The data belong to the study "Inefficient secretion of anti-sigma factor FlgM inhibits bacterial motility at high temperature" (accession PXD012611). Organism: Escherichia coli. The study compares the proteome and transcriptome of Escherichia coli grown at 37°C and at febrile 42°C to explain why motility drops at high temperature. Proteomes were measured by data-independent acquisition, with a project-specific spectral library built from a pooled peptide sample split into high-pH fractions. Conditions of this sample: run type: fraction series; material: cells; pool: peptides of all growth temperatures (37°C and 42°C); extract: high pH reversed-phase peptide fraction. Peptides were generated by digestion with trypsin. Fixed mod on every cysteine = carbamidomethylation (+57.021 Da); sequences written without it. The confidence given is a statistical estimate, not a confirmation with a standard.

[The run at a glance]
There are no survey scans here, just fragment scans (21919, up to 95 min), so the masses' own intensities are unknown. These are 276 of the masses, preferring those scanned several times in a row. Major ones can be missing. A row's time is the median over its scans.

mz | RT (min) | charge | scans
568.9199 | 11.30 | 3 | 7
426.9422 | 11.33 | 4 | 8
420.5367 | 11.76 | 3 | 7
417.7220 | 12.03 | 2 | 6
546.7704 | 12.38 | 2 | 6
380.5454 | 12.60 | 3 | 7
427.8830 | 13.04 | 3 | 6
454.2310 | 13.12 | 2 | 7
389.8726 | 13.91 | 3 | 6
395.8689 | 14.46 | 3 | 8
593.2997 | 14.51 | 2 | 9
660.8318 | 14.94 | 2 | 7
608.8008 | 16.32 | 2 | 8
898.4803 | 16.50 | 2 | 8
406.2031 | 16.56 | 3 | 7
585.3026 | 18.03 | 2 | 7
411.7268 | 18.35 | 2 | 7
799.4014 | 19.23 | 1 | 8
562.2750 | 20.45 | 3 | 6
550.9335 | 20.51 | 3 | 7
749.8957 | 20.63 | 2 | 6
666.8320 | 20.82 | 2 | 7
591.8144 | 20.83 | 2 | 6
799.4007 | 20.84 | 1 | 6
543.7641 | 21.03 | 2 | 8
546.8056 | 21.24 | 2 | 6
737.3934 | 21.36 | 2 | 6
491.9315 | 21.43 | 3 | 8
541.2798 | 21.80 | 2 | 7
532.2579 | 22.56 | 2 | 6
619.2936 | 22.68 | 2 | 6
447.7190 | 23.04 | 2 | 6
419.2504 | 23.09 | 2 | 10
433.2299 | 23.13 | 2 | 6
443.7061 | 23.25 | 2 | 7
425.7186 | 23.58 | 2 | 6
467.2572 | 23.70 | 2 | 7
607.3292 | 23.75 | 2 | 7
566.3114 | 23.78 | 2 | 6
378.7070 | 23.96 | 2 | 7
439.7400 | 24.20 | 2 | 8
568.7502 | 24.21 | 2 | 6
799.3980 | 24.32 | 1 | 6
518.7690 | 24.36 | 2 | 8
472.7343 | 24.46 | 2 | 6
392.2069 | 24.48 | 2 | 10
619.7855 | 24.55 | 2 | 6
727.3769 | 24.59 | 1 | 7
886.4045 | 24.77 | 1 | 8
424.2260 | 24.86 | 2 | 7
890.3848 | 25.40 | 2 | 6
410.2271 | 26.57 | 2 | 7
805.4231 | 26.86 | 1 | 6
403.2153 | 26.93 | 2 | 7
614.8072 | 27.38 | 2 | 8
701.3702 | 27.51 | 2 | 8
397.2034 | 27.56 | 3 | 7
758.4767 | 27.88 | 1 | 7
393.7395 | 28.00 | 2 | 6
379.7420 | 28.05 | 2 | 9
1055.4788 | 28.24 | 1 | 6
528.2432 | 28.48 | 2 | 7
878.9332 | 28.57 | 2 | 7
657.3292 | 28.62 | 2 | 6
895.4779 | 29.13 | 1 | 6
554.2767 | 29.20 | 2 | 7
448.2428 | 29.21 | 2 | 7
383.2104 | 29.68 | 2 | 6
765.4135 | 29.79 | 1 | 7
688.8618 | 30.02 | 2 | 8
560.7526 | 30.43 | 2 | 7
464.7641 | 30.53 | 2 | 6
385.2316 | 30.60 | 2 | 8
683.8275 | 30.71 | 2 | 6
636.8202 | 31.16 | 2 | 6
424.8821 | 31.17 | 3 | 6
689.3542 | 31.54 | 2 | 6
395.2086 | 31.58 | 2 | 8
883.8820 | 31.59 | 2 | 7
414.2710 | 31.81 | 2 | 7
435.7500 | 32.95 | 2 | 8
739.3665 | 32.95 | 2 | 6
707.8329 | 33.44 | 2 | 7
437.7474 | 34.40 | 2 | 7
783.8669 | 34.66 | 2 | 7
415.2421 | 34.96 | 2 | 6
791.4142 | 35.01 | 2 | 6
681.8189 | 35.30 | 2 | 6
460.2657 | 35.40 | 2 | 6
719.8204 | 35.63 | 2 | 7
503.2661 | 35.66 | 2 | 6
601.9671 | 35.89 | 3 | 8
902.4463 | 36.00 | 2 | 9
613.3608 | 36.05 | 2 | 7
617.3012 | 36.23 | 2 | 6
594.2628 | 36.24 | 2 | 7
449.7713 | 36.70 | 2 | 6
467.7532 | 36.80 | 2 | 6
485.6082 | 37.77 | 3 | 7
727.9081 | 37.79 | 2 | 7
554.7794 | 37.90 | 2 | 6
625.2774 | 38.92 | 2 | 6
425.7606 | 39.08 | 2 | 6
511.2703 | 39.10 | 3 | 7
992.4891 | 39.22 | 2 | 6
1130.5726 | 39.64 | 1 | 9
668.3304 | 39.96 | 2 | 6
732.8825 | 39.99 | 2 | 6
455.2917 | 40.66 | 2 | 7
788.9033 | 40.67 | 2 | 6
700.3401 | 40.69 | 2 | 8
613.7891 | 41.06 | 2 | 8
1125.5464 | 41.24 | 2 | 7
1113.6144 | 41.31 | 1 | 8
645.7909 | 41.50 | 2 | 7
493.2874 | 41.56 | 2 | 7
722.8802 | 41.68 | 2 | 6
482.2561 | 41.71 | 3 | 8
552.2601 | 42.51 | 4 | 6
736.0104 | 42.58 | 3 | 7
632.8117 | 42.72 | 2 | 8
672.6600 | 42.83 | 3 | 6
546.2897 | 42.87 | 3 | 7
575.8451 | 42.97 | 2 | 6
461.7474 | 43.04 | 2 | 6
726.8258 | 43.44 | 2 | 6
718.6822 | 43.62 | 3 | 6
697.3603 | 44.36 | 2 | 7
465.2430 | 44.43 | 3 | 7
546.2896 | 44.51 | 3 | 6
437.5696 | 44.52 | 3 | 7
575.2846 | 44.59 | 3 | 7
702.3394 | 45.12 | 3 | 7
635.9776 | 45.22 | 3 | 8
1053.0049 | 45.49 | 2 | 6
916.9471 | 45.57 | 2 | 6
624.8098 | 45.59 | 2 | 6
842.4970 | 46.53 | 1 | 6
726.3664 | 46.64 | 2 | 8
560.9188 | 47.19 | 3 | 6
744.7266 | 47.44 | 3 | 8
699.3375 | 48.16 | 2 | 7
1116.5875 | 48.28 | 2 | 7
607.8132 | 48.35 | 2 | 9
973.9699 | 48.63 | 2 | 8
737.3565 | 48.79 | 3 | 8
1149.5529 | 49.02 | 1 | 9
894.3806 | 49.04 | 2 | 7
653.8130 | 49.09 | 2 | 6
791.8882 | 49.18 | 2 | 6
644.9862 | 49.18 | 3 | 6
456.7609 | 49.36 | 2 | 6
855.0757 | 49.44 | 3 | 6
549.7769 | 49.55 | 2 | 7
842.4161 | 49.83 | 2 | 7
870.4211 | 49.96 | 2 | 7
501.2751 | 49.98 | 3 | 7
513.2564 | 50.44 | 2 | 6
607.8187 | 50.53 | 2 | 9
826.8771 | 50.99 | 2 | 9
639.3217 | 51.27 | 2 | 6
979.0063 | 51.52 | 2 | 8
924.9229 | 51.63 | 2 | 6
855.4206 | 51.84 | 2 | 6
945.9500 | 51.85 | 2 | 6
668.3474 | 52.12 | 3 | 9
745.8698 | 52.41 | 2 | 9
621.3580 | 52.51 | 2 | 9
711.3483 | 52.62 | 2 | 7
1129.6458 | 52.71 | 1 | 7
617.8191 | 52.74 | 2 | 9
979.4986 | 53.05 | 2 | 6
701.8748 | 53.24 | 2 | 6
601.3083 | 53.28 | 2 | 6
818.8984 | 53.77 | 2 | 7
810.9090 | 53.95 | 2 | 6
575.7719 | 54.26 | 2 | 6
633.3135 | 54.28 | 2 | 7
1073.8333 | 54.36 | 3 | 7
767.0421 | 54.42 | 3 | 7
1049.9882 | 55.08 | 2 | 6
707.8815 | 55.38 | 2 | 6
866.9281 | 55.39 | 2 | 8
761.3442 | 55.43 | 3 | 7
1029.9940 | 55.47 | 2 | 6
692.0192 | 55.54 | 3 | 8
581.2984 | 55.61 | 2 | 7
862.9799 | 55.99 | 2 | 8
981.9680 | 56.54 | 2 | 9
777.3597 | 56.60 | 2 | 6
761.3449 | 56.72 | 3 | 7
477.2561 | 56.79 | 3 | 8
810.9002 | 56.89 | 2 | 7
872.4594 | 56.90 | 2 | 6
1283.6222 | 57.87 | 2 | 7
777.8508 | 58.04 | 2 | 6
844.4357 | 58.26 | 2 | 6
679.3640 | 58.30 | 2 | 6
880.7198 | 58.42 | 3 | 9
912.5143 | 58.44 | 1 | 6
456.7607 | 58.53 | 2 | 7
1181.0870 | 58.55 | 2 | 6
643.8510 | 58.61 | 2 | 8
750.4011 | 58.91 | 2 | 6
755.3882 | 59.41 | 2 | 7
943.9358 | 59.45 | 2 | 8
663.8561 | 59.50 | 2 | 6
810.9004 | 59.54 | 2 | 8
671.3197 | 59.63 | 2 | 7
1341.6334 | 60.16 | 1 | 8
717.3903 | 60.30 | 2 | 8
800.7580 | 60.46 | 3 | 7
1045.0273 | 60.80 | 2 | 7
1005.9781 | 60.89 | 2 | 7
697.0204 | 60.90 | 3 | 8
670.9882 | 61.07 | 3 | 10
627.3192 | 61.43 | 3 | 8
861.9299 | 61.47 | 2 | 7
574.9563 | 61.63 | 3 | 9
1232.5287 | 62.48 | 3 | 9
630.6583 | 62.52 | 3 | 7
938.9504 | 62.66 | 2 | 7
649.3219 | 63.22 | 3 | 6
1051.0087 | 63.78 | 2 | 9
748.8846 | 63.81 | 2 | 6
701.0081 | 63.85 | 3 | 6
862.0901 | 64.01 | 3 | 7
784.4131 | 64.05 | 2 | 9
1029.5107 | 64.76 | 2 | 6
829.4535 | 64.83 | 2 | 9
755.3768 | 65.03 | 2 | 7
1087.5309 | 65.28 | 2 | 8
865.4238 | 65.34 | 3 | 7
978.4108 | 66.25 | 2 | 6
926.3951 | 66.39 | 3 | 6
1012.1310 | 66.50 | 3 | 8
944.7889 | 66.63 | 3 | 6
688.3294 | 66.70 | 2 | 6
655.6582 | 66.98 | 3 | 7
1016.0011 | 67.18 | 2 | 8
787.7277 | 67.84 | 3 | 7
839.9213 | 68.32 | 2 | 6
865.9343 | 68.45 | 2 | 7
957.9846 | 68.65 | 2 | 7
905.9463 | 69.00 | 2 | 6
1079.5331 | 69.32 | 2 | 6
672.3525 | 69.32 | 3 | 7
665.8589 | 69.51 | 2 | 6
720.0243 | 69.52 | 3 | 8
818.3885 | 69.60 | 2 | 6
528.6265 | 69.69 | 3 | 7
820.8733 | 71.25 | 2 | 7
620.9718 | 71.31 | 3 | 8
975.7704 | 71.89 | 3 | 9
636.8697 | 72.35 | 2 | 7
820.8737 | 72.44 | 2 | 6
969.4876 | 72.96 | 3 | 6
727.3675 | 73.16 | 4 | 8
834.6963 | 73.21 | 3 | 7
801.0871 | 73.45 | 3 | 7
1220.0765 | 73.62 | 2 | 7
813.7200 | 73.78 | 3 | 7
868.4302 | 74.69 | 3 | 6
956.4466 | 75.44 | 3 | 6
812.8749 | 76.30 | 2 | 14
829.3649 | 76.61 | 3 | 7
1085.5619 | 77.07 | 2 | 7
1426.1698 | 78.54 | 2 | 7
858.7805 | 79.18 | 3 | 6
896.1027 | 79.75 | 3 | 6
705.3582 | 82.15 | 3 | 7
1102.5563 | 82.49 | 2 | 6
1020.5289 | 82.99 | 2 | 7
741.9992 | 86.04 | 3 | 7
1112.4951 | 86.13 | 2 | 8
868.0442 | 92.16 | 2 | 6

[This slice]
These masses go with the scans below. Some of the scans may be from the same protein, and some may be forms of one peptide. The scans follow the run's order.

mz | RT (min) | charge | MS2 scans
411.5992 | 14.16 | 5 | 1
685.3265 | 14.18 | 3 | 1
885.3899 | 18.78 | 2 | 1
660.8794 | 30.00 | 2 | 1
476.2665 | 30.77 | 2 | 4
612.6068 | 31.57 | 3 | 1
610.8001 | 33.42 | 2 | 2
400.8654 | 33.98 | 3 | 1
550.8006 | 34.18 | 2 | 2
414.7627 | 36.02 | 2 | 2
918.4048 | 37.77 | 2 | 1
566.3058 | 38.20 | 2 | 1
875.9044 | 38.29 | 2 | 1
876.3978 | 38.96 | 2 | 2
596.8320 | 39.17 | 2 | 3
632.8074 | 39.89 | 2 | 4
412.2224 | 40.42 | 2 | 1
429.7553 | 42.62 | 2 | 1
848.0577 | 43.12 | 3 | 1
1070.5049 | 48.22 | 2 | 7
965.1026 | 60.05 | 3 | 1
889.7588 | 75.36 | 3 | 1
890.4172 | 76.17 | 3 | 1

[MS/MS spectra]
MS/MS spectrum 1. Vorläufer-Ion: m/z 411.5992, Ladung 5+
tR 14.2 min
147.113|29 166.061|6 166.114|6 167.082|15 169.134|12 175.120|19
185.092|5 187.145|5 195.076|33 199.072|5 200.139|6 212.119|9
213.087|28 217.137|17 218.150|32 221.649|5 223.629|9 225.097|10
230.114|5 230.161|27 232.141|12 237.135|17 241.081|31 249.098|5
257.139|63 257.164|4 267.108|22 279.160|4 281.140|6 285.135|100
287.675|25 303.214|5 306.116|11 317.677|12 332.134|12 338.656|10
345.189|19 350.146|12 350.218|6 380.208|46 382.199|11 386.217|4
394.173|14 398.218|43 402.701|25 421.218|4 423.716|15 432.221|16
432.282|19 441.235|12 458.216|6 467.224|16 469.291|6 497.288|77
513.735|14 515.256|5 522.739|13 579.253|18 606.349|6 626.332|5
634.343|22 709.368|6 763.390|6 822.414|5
Plausible peptides:
#1 HFLVHETQEEDDDRRK | 99%
Explained peaks:
147.113: y1
212.119: b5³⁺
221.649: y3-NH3²⁺
230.114: int. TQ
230.161: y3²⁺
237.135: int. VH
249.098: int. HE-H2O
257.139: a2
267.108: int. HE
279.160: y4-NH3²⁺
285.135: b2
287.675: y4²⁺
303.214: y2
317.677: b5²⁺
345.189: y5²⁺
350.218: int. LVH
380.208: b3-H2O
382.199: b6²⁺
398.218: b3
402.701: y6²⁺
423.716: b7-H2O²⁺
458.216: y7-H2O²⁺
467.224: y7²⁺
469.291: a4
497.288: b4
522.739: y8-H2O²⁺
606.349: a5
634.343: b5
763.390: b6

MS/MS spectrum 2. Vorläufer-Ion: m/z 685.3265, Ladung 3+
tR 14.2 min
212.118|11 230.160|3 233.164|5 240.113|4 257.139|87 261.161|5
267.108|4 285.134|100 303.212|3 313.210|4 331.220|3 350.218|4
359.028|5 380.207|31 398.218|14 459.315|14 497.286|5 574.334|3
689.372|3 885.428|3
The same neutral mass as scan 1, at another charge and at about the same time. Shared peaks include that scan's b2, b3, b4, y2 and y3²⁺.
Plausible peptides:
#1 HFLVHETQEEDDDRRK | 90%
Explained peaks:
230.160: y3²⁺
233.164: int. FL-CO
257.139: a2
261.161: int. FL
267.108: int. HE
285.134: b2
303.212: y2
313.210: int. RR
350.218: int. LVH
380.207: b3-H2O
398.218: b3
459.315: y3
497.286: b4
574.334: y4
689.372: y5
885.428: y14²⁺

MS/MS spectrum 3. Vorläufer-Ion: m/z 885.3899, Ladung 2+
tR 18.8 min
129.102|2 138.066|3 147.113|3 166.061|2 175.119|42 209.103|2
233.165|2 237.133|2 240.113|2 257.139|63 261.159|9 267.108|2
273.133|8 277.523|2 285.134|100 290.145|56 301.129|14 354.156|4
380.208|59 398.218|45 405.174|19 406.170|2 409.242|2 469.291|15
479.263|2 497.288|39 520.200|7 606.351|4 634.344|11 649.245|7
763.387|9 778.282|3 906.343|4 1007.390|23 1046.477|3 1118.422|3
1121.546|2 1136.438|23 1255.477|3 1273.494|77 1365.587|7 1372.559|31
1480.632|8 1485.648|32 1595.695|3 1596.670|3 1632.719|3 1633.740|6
Relative to scan 2, this peptide measures about 284.19 Da lighter. The peaks in common include scan 2's b2, b3 and b4. Moved by the same mass: scan 2's y3 to 175.119 (y1 here), y4 to 290.145 (y2 here), y5 to 405.174 (y3 here).
Plausible peptides:
#1 HFLVHETQEEDDDR | 99%
Explained peaks:
175.119: y1
233.165: int. FL-CO
237.133: int. VH
257.139: a2
261.159: int. FL
267.108: int. HE
285.134: b2
290.145: y2
380.208: b3-H2O
398.218: b3
405.174: y3
469.291: a4
479.263: int. LVHE
497.288: b4
520.200: y4
606.351: a5
634.344: b5
649.245: y5
763.387: b6
778.282: y6
906.343: y7
1007.390: y8
1118.422: y9-H2O
1121.546: b9
1136.438: y9
1255.477: y10-H2O
1273.494: y10
1372.559: y11
1480.632: b12
1485.648: y12
1632.719: y13

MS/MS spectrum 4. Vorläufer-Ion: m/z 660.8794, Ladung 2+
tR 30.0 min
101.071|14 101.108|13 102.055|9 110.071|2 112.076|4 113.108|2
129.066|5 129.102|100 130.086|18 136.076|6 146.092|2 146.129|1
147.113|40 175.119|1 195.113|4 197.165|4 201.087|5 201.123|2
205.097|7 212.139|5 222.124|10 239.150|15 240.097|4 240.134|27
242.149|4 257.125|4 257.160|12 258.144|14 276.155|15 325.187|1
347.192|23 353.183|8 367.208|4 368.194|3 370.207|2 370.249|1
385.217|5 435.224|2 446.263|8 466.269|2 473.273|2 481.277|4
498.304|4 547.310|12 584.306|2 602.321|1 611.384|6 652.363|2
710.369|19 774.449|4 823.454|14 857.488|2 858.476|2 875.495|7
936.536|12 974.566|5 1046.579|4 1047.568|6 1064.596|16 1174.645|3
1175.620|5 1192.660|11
Plausible peptides:
#1 KQQLLYTVAEK | 99%
Explained peaks:
101.071: immonium Q
101.108: a1
102.055: immonium E
129.102: y1-H2O
130.086: y1-NH3
136.076: immonium Y
147.113: y1
201.087: int. AE
201.123: int. TV
239.150: b2-H2O
240.134: b2-NH3
242.149: int. QL
257.125: int. QQ
257.160: b2
258.144: y2-H2O
276.155: y2
347.192: y3
367.208: b3-H2O
368.194: b3-NH3
370.207: int. QQL
385.217: b3
435.224: int. YTVA
446.263: y4
481.277: b4-NH3
498.304: b4
547.310: y5
611.384: b5
652.363: precursor-NH3²⁺
710.369: y6
774.449: b6
823.454: y7
857.488: b7-H2O
858.476: b7-NH3
875.495: b7
936.536: y8
974.566: b8
1046.579: y9-H2O
1047.568: y9-NH3
1064.596: y9
1174.645: b10
1175.620: y10-NH3
1192.660: y10

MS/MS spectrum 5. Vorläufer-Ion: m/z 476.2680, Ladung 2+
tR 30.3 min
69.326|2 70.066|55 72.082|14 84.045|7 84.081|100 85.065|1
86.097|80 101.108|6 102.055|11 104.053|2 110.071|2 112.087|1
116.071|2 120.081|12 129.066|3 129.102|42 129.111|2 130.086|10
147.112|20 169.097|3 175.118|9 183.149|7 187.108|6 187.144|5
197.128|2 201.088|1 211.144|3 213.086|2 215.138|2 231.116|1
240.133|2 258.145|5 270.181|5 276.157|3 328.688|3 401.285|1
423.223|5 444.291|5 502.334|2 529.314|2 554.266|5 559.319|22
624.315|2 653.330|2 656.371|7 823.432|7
Plausible peptides:
#1 KGIVMFEK | 99%
Explained peaks:
72.082: immonium V
84.045: immonium E-H2O
84.081: immonium K-NH3
86.097: immonium L/I
101.108: a1
102.055: immonium E
104.053: immonium M
120.081: immonium F
129.102: y1-H2O
130.086: y1-NH3
147.112: y1
169.097: b2-NH3
258.145: y2-H2O
270.181: int. GIV
276.157: y2
423.223: y3
529.314: b5
554.266: y4
653.330: y5
823.432: y7

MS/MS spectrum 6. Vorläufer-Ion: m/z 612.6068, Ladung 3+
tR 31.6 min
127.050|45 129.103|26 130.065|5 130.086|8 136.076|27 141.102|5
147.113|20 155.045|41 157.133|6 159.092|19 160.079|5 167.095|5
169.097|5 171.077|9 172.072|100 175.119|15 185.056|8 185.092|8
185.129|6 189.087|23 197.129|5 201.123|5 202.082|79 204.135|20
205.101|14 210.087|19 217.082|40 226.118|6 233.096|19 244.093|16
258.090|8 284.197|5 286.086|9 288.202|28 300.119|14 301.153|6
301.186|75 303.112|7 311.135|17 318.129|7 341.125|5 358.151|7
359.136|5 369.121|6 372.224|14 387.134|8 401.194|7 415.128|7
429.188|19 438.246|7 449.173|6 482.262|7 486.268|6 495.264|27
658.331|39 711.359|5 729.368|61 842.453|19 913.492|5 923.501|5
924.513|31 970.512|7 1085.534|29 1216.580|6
Plausible peptides:
#1 GNMTSEMDGAIAYGHPGK | 99%
Explained peaks:
129.103: y1-H2O
130.086: y1-NH3
136.076: immonium Y
147.113: y1
155.045: b2-NH3
157.133: int. AI-CO
171.077: int. TS-H2O
172.072: b2
185.129: int. AI
189.087: int. TS
204.135: y2
205.101: int. MT-CO
217.082: int. SE
233.096: int. MT
244.093: int. DGA
286.086: b3-NH3
300.119: int. TSE-H2O
301.186: y3
303.112: b3
318.129: int. TSE
358.151: int. YGH
387.134: b4-NH3
429.188: int. AYGH
438.246: y4
449.173: int. MTSE
495.264: y5
658.331: y6
729.368: y7
842.453: y8
913.492: y9
970.512: y10
1085.534: y11
1216.580: y12

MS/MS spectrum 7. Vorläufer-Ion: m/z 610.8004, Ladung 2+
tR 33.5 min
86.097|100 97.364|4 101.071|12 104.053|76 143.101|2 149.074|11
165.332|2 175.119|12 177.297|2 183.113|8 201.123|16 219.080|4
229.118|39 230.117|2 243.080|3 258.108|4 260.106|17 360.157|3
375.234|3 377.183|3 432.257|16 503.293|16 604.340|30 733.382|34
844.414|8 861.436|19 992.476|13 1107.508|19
Plausible peptides:
#1 IDMQETAGSLR | 99%
Explained peaks:
86.097: immonium L/I
101.071: immonium Q
104.053: immonium M
175.119: y1
201.123: a2
229.118: b2
258.108: int. QE
260.106: int. MQ
360.157: b3
375.234: y3
432.257: y4
503.293: y5
604.340: y6
733.382: y7
844.414: y8-NH3
861.436: y8
992.476: y9
1107.508: y10

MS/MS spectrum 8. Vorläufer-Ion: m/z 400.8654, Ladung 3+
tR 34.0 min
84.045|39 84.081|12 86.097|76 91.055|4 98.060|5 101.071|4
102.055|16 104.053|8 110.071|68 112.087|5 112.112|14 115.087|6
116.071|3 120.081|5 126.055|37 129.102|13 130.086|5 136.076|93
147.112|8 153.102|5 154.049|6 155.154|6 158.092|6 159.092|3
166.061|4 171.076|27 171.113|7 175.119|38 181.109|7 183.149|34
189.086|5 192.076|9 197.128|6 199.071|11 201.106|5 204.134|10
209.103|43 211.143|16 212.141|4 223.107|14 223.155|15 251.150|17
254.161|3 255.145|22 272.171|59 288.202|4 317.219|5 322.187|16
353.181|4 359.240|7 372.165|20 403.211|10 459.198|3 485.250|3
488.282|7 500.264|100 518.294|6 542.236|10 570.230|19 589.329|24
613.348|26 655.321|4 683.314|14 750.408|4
Plausible peptides:
#1 ESYAHLPMPR | 99%
Explained peaks:
84.045: immonium E-H2O
86.097: immonium L/I
102.055: a1
104.053: immonium M
110.071: immonium H
112.087: immonium R-NH3
136.076: immonium Y
158.092: y1-NH3
175.119: y1
181.109: int. AH-CO
183.149: int. LP-CO
189.086: a2
199.071: b2-H2O
209.103: int. AH
211.143: int. LP
223.155: int. HL-CO
251.150: int. HL
254.161: y2-H2O
255.145: y2-NH3
272.171: y2
322.187: int. AHL
372.165: int. YAH
403.211: y3
459.198: int. SYAH
485.250: int. YAHL
500.264: y4
570.230: b5-H2O
613.348: y5
683.314: b6-H2O
750.408: y6

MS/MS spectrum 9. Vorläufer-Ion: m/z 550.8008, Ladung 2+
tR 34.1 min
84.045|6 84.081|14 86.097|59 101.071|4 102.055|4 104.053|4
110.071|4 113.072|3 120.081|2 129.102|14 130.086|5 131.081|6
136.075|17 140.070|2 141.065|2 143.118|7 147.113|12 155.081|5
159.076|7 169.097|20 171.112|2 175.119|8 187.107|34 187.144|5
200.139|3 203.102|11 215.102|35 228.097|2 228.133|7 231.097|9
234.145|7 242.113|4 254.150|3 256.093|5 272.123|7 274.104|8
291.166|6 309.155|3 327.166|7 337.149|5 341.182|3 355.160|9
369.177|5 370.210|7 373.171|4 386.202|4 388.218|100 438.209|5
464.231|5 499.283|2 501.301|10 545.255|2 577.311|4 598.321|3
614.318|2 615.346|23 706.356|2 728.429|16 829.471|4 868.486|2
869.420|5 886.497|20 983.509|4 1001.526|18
Plausible peptides:
#1 VDGTINLPGSK | 99%
Explained peaks:
84.081: immonium K-NH3
86.097: immonium L/I
129.102: y1-H2O
130.086: y1-NH3
131.081: int. GT-CO
141.065: int. GT-H2O
147.113: y1
155.081: int. PG
159.076: int. GT
187.107: a2
200.139: int. IN-CO
215.102: b2
228.133: int. IN
234.145: y2
242.113: int. PGS
256.093: int. DGT-H2O
272.123: b3
274.104: int. DGT
291.166: y3
355.160: b4-H2O
370.210: y4-H2O
373.171: b4
386.202: int. GTIN
388.218: y4
501.301: y5
598.321: y6-NH3
615.346: y6
728.429: y7
829.471: y8
868.486: y9-H2O
886.497: y9
983.509: y10-H2O
1001.526: y10

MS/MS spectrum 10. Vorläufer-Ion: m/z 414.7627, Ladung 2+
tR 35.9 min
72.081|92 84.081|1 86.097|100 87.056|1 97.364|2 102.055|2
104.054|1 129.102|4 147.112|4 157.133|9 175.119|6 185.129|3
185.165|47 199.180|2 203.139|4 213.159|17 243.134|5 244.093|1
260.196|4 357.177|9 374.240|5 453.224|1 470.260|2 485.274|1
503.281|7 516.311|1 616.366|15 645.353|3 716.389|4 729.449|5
Plausible peptides:
#1 VLIENLK | 95%
Explained peaks:
72.081: immonium V
84.081: immonium K-NH3
86.097: immonium L/I
87.056: immonium N
102.055: immonium E
129.102: y1-H2O
147.112: y1
185.165: a2
213.159: b2
243.134: int. IE
244.093: int. EN
260.196: y2
357.177: int. IEN
374.240: y3
470.260: int. LIEN
485.274: y4-H2O
503.281: y4
616.366: y5
729.449: y6

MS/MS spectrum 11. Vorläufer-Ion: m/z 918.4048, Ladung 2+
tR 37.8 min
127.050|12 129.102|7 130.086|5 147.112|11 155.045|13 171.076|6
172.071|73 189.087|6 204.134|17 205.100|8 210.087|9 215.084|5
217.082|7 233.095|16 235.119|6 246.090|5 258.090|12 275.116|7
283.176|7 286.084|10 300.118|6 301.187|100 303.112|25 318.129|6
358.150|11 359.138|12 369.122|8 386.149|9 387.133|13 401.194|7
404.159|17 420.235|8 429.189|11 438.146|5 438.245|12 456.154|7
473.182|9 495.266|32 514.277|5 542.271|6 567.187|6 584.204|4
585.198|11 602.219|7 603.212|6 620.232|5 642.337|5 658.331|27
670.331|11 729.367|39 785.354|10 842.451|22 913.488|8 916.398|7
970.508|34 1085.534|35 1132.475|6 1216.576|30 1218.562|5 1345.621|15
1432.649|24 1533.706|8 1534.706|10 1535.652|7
The same neutral mass as scan 6, in a different charge state, but 6 min later. The peaks in common include scan 6's y5, y6, y7, y8, y9, y10, y11 and y12.
Plausible peptides:
#1 GNMTSEMDGAIAYGHPGK | 99%
Explained peaks:
129.102: y1-H2O
130.086: y1-NH3
147.112: y1
155.045: b2-NH3
171.076: int. TS-H2O
172.071: b2
189.087: int. TS
204.134: y2
205.100: int. MT-CO
215.084: int. MT-H2O
217.082: int. SE
233.095: int. MT
235.119: int. HP
246.090: int. NM
275.116: a3
283.176: y3-H2O
286.084: b3-NH3
300.118: int. TSE-H2O
301.187: y3
303.112: b3
318.129: int. TSE
358.150: int. YGH
386.149: b4-H2O
387.133: b4-NH3
404.159: b4
420.235: y4-H2O
429.189: int. AYGH
438.245: y4
473.182: b5-H2O
495.266: y5
602.219: b6-H2O
603.212: b6-NH3
620.232: b6
658.331: y6
729.367: y7
842.451: y8
913.488: y9
970.508: y10
1085.534: y11
1216.576: y12
1345.621: y13
1432.649: y14
1533.706: y15
1534.706: y15 iso1

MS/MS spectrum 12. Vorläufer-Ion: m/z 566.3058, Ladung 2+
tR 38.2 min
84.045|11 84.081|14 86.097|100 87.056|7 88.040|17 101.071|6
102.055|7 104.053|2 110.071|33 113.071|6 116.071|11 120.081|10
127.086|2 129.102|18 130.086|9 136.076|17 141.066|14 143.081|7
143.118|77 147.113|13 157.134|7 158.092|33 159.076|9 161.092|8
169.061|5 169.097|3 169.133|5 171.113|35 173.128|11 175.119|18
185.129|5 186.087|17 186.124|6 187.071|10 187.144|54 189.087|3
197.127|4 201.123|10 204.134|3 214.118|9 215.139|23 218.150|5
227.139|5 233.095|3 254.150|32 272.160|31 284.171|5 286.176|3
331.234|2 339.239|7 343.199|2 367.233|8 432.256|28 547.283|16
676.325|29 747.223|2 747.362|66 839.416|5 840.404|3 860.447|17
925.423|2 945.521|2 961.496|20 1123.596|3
Plausible peptides:
#1 GITLAEDGSLR | 99%
Explained peaks:
84.045: immonium E-H2O
86.097: immonium L/I
88.040: immonium D
102.055: immonium E
143.118: a2
157.134: int. LA-CO
158.092: y1-NH3
171.113: b2
173.128: int. SL-CO
175.119: y1
185.129: int. LA
187.144: int. IT-CO
197.127: int. IT-H2O
201.123: int. SL
215.139: int. IT
254.150: b3-H2O
272.160: b3
286.176: int. TLA
367.233: b4-H2O
432.256: y4
547.283: y5
676.325: y6
747.362: y7
860.447: y8
961.496: y9

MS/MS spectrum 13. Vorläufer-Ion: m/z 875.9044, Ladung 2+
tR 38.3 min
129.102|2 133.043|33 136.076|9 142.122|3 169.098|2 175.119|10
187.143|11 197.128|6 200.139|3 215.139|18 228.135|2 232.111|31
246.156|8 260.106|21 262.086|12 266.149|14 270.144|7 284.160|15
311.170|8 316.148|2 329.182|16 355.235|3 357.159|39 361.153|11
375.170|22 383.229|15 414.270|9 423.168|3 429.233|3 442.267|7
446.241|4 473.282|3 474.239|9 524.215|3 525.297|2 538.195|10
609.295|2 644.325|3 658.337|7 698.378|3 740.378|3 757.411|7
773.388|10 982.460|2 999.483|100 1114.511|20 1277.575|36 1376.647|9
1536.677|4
Plausible peptides:
#1 ITCVYDPENGENIAR | 99%
Explained peaks:
133.043: immonium C(cam)
136.076: immonium Y
175.119: y1
187.143: a2
197.128: b2-H2O
200.139: int. NI-CO
215.139: b2
228.135: int. NI
232.111: int. CV-CO
246.156: y2
260.106: int. CV
262.086: int. TC
357.159: b3-H2O
361.153: int. TCV
375.170: b3
423.168: int. CVY
446.241: a4
473.282: y4
474.239: b4
524.215: int. TCVY
538.195: int. CVYD
773.388: y7
982.460: y9-NH3
999.483: y9
1114.511: y10
1277.575: y11
1376.647: y12
1536.677: y13

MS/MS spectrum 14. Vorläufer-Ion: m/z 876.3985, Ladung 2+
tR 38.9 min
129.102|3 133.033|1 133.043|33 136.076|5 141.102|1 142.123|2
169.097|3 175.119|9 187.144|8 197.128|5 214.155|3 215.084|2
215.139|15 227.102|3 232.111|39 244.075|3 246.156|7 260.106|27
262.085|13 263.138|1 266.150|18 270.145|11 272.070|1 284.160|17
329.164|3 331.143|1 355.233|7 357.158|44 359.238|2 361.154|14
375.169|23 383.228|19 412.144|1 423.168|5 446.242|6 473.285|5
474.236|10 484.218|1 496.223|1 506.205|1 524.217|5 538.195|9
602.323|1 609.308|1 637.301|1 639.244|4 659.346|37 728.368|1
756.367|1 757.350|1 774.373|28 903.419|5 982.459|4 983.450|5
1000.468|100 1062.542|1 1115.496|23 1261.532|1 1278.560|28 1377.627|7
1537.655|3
Relative to scan 13, the neutral mass is about 0.99 Da heavier. Recurring here: scan 13's b2, b3, b4, y1, y2 and y4. Moved by the same mass: scan 13's y7 to 774.373, y9 to 1000.468, y10 to 1115.496, y11 to 1278.560, y12 to 1377.627.
Plausible peptides:
#1 ITCVYDPEN[Deamidated]GENIAR | 99%
Explained peaks:
133.043: immonium C(cam)
136.076: immonium Y
175.119: y1
187.144: a2
197.128: b2-H2O
215.139: b2
227.102: int. PE
232.111: int. CV-CO
244.075: int. TC-H2O
246.156: y2
260.106: int. CV
262.085: int. TC
263.138: int. VY
357.158: b3-H2O
359.238: y3
361.154: int. TCV
375.169: b3
423.168: int. CVY
446.242: a4
473.285: y4
474.236: b4
524.217: int. TCVY
538.195: int. CVYD
602.323: y5
609.308: a5
637.301: b5
659.346: y6
756.367: y7-H2O
757.350: y7-NH3
774.373: y7
903.419: y8
982.459: y9-H2O
983.450: y9-NH3
1000.468: y9
1115.496: y10
1261.532: y11-NH3
1278.560: y11
1377.627: y12
1537.655: y13

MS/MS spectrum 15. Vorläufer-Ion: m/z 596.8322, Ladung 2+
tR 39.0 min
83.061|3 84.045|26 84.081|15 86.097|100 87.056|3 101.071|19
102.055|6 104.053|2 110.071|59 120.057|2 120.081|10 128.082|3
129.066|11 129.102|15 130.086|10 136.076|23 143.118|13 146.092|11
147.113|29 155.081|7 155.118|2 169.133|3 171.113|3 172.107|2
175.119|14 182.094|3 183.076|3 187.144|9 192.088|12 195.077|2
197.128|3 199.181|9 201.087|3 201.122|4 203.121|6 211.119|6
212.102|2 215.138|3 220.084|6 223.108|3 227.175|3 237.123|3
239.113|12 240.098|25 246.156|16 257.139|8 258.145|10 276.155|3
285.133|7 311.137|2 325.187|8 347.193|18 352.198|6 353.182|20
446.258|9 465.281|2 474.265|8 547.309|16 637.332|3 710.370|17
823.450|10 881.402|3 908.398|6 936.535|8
Relative to scan 4, this peptide measures about 128.09 Da lighter. Recurring here: that scan's y1, y2, y3, y4, y5, y6, y7 and y8.
Plausible peptides:
#1 QQLLYTVAEK | 99%
Explained peaks:
84.045: immonium E-H2O
84.081: immonium K-NH3
86.097: immonium L/I
101.071: a1
102.055: immonium E
129.102: y1-H2O
130.086: y1-NH3
136.076: immonium Y
143.118: int. VA-CO
147.113: y1
171.113: int. VA
183.076: int. AE-H2O
199.181: int. LL-CO
201.087: int. AE
201.122: int. TV
227.175: int. LL
239.113: b2-H2O
240.098: b2-NH3
258.145: y2-H2O
276.155: y2
347.193: y3
352.198: b3-H2O
353.182: b3-NH3
446.258: y4
465.281: b4-H2O
547.309: y5
710.370: y6
823.450: y7
936.535: y8

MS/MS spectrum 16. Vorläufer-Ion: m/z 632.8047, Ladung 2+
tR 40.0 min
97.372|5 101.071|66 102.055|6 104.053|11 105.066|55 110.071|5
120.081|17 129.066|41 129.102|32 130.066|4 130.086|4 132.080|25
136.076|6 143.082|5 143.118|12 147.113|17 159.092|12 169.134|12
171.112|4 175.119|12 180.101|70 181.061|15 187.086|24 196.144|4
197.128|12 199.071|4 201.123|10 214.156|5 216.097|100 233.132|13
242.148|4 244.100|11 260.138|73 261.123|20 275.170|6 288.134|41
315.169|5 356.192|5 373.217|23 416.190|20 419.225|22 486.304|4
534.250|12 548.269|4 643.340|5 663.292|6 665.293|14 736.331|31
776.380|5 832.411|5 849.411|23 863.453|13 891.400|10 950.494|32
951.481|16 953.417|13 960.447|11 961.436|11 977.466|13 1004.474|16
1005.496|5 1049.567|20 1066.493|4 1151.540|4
Plausible peptides:
#1 TWQIAMDGSQK | 99%
Explained peaks:
101.071: immonium Q
104.053: immonium M
129.102: y1-H2O
130.086: y1-NH3
147.113: y1
159.092: immonium W
260.138: a2
275.170: y2
288.134: b2
416.190: b3
419.225: y4
534.250: y5
665.293: y6
736.331: y7
849.411: y8
960.447: y9-NH3
977.466: y9
Looks chimeric with: SQVSTEFIPTR [z=2] - y1 175.119, b2 216.097, y3 373.217, y4 486.304, y8 950.494, y9 1049.567

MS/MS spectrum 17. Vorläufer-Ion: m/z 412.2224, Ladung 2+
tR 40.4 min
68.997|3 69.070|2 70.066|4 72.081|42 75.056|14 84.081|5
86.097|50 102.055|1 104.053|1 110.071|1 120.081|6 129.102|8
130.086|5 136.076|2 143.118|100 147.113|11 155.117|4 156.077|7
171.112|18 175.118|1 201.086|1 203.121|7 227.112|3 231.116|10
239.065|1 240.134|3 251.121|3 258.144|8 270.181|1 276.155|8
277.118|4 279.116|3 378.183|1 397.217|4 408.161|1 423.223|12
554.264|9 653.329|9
Relative to scan 5, this peptide measures about 128.09 Da lighter. Shared peaks include that scan's y1, y2, y3, y4 and y5.
Plausible peptides:
#1 GIVMFEK | 99%
Explained peaks:
72.081: immonium V
84.081: immonium K-NH3
86.097: immonium L/I
102.055: immonium E
104.053: immonium M
120.081: immonium F
129.102: y1-H2O
130.086: y1-NH3
143.118: a2
147.113: y1
171.112: b2
203.121: int. VM-CO
231.116: int. VM
251.121: int. MF-CO
258.144: y2-H2O
270.181: b3
276.155: y2
277.118: int. FE
279.116: int. MF
378.183: int. VMF
408.161: int. MFE
423.223: y3
554.264: y4
653.329: y5

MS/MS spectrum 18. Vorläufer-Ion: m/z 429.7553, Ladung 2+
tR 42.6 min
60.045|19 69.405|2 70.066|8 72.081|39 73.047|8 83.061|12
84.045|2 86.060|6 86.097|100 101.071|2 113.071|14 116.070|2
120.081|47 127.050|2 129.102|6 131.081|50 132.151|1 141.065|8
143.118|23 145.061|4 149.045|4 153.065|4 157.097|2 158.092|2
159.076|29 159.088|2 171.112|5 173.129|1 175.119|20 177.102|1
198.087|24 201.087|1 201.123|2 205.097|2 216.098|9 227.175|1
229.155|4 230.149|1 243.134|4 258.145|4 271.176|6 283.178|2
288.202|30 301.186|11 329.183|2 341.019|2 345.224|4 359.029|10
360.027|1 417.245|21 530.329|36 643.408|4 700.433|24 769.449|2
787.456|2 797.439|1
Plausible peptides:
#1 ASGLLELR | 99%
Explained peaks:
60.045: immonium S
84.045: immonium E-H2O
86.097: immonium L/I
127.050: int. SG-H2O
131.081: a2
141.065: b2-H2O
143.118: int. GL-CO
145.061: int. SG
158.092: y1-NH3
159.076: b2
171.112: int. GL
175.119: y1
198.087: b3-H2O
216.098: b3
227.175: int. LL
243.134: int. LE
258.145: int. SGL
271.176: y2-NH3
288.202: y2
301.186: a4
329.183: b4
417.245: y3
530.329: y4
643.408: y5
700.433: y6
769.449: y7-H2O

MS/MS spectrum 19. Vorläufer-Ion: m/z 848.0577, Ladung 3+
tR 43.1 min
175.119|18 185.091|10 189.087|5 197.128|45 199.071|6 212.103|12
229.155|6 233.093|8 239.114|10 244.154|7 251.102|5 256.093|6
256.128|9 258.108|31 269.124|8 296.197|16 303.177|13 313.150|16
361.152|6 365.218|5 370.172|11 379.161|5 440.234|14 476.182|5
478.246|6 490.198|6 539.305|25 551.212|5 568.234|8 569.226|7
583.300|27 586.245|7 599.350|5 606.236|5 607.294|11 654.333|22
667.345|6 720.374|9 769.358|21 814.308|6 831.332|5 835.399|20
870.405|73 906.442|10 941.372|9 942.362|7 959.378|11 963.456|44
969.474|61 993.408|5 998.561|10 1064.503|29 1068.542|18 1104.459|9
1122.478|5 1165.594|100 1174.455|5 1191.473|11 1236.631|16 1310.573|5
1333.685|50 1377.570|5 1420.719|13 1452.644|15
Plausible peptides:
#1 DTGPNTGGMGAYSPAPVVTDDVHQR | 99%
Explained peaks:
175.119: y1
185.091: int. SP
189.087: a2
197.128: int. PV
199.071: b2-H2O
212.103: int. PN
233.093: int. YS-H2O
251.102: int. YS
256.093: b3-H2O
256.128: int. TGP
269.124: int. GPN
296.197: int. PVV
303.177: y2
313.150: int. PNT
365.218: int. PAPV
370.172: int. TGPN
379.161: int. GAYS
440.234: y3
539.305: y4
568.234: b6-H2O
583.300: y10²⁺
586.245: b6
654.333: y5
667.345: y12²⁺
769.358: y6
814.308: b9-NH3
831.332: b9
870.405: y7
941.372: b11-H2O
942.362: b11-NH3
969.474: y8
1068.542: y9
1165.594: y10
1191.473: b13-H2O
1236.631: y11
1333.685: y12
1377.570: b15
1420.719: y13

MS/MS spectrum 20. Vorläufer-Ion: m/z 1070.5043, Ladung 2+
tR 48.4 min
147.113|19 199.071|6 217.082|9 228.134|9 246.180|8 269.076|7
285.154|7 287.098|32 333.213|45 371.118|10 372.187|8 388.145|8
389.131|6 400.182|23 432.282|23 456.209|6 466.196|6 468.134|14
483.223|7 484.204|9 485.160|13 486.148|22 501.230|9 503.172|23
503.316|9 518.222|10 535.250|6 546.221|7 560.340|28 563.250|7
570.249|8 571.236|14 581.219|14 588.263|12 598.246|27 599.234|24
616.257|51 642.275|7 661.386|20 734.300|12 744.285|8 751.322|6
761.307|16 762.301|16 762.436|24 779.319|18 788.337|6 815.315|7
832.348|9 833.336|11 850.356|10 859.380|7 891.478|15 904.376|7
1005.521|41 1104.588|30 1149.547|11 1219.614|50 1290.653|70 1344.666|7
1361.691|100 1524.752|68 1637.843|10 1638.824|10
Plausible peptides: no confident match

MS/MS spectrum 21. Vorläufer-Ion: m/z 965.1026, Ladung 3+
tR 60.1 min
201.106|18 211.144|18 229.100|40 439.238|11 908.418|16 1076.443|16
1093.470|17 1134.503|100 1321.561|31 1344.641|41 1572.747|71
Plausible peptides:
#1 QANVQHDADNPMPMPIPEGAFAEEER | 60%
Explained peaks:
201.106: int. PM-CO
211.144: int. PI
229.100: int. PM
439.238: int. PMPI
908.418: y8
1076.443: b10-NH3
1093.470: b10
1134.503: y10
1321.561: b12
1344.641: y12
1572.747: y14

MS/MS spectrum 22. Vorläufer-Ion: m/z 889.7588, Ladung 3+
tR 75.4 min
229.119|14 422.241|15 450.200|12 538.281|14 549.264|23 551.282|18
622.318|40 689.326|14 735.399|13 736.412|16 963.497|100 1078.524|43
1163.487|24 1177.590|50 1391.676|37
Plausible peptides:
#1 YTQGVDEQGNAIDVVDPMLAEFQK | 90%
Explained peaks:
229.119: int. ID
422.241: y3
450.200: b4
549.264: b5
551.282: y4
622.318: y5
735.399: y6
963.497: y8
1078.524: y9
1163.487: b11
1177.590: y10
1391.676: y12

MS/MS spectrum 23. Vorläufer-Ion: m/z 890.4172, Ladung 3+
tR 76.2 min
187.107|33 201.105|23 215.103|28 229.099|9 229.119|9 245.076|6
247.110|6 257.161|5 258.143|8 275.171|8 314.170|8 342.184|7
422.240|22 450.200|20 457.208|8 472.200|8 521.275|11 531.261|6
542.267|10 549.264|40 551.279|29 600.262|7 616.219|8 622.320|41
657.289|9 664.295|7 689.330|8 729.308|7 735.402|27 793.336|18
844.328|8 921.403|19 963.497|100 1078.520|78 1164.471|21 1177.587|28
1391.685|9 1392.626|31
Plausible peptides:
#1 YTQGVDEQGN[Deamidated]AIDVVDPMLAEFQK selected as M+1 | 80%
#2 YTQGVDEQ[Deamidated]GNAIDVVDPMLAEFQK selected as M+1 | 5%
Explained peaks for the leading candidate:
187.107: int. VD-CO
201.105: int. PM-CO
215.103: int. VD
229.099: int. PM
229.119: int. ID
245.076: int. DE
247.110: b2-H2O
257.161: y2-H2O
258.143: y2-NH3
275.171: y2
314.170: int. DVV
342.184: int. PML
422.240: y3
450.200: b4
472.200: int. VDEQ
521.275: a5
531.261: b5-H2O
542.267: int. PMLAE
549.264: b5
551.279: y4
622.320: y5
664.295: b6
689.330: int. PMLAEF
735.402: y6
793.336: b7
921.403: b8
963.497: y8
1078.520: y9
1164.471: b11
1177.587: y10
1391.685: y12

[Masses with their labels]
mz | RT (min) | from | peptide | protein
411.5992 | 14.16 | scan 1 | HFLVHETQEEDDDRRK | nanY
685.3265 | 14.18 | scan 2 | HFLVHETQEEDDDRRK | nanY
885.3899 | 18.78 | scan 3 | HFLVHETQEEDDDR | nanY
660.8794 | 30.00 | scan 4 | KQQLLYTVAEK | uxuB
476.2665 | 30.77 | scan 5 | KGIVMFEK | mrp
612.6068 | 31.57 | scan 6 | GNMTSEMDGAIAYGHPGK | nanY
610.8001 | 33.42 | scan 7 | IDMQETAGSLR | nanY
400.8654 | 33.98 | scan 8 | ESYAHLPMPR | tldD
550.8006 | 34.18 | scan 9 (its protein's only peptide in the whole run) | VDGTINLPGSK | aroA (rests on one peptide)
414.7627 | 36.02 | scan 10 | VLIENLK | uxuB
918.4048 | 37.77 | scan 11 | GNMTSEMDGAIAYGHPGK | nanY
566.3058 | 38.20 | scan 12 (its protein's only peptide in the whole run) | GITLAEDGSLR | xdhB (rests on one peptide)
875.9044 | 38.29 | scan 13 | ITCVYDPENGENIAR | nanY
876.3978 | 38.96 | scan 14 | ITCVYDPEN[Deamidated]GENIAR | nanY
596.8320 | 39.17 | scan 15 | QQLLYTVAEK | uxuB
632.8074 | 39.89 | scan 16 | TWQIAMDGSQK | uxuB (or a close relative)
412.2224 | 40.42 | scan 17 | GIVMFEK | mrp
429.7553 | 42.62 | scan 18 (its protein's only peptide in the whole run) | ASGLLELR | yfjF (or a close relative) (rests on one peptide)
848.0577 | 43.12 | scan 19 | DTGPNTGGMGAYSPAPVVTDDVHQR | purD
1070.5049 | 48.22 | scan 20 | unassigned | -
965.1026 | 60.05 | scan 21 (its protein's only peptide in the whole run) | QANVQHDADNPMPMPIPEGAFAEEER (uncertain) | yoaE, if the peptide is right (rests on one peptide)
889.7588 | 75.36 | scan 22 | YTQGVDEQGNAIDVVDPMLAEFQK | uxuB
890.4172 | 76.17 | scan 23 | YTQGVDEQGN[Deamidated]AIDVVDPMLAEFQK selected as M+1 (uncertain) | uxuB

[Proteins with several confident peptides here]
- Scans 1, 2, 3, 6, 7, 11, 13 and 14: 5 peptides of 2,7-anhydro-N-acetylneuraminate hydratase (nanY, P39353). These scans cover residues 28-42, 251-261 and 268-301 of its 372 residues.
- Scans 4, 10, 15, 16, 22 and 23: 5 peptides of D-mannonate oxidoreductase (uxuB, P39160). These scans cover residues 67-84, 367-377 and 409-432 of its 486 residues. 1 of the peptides could also come from a close relative.
- Scans 5 and 17: 2 peptides of Iron-sulfur cluster carrier protein (mrp, P0AF08). These scans cover residues 259-266 of its 369 residues.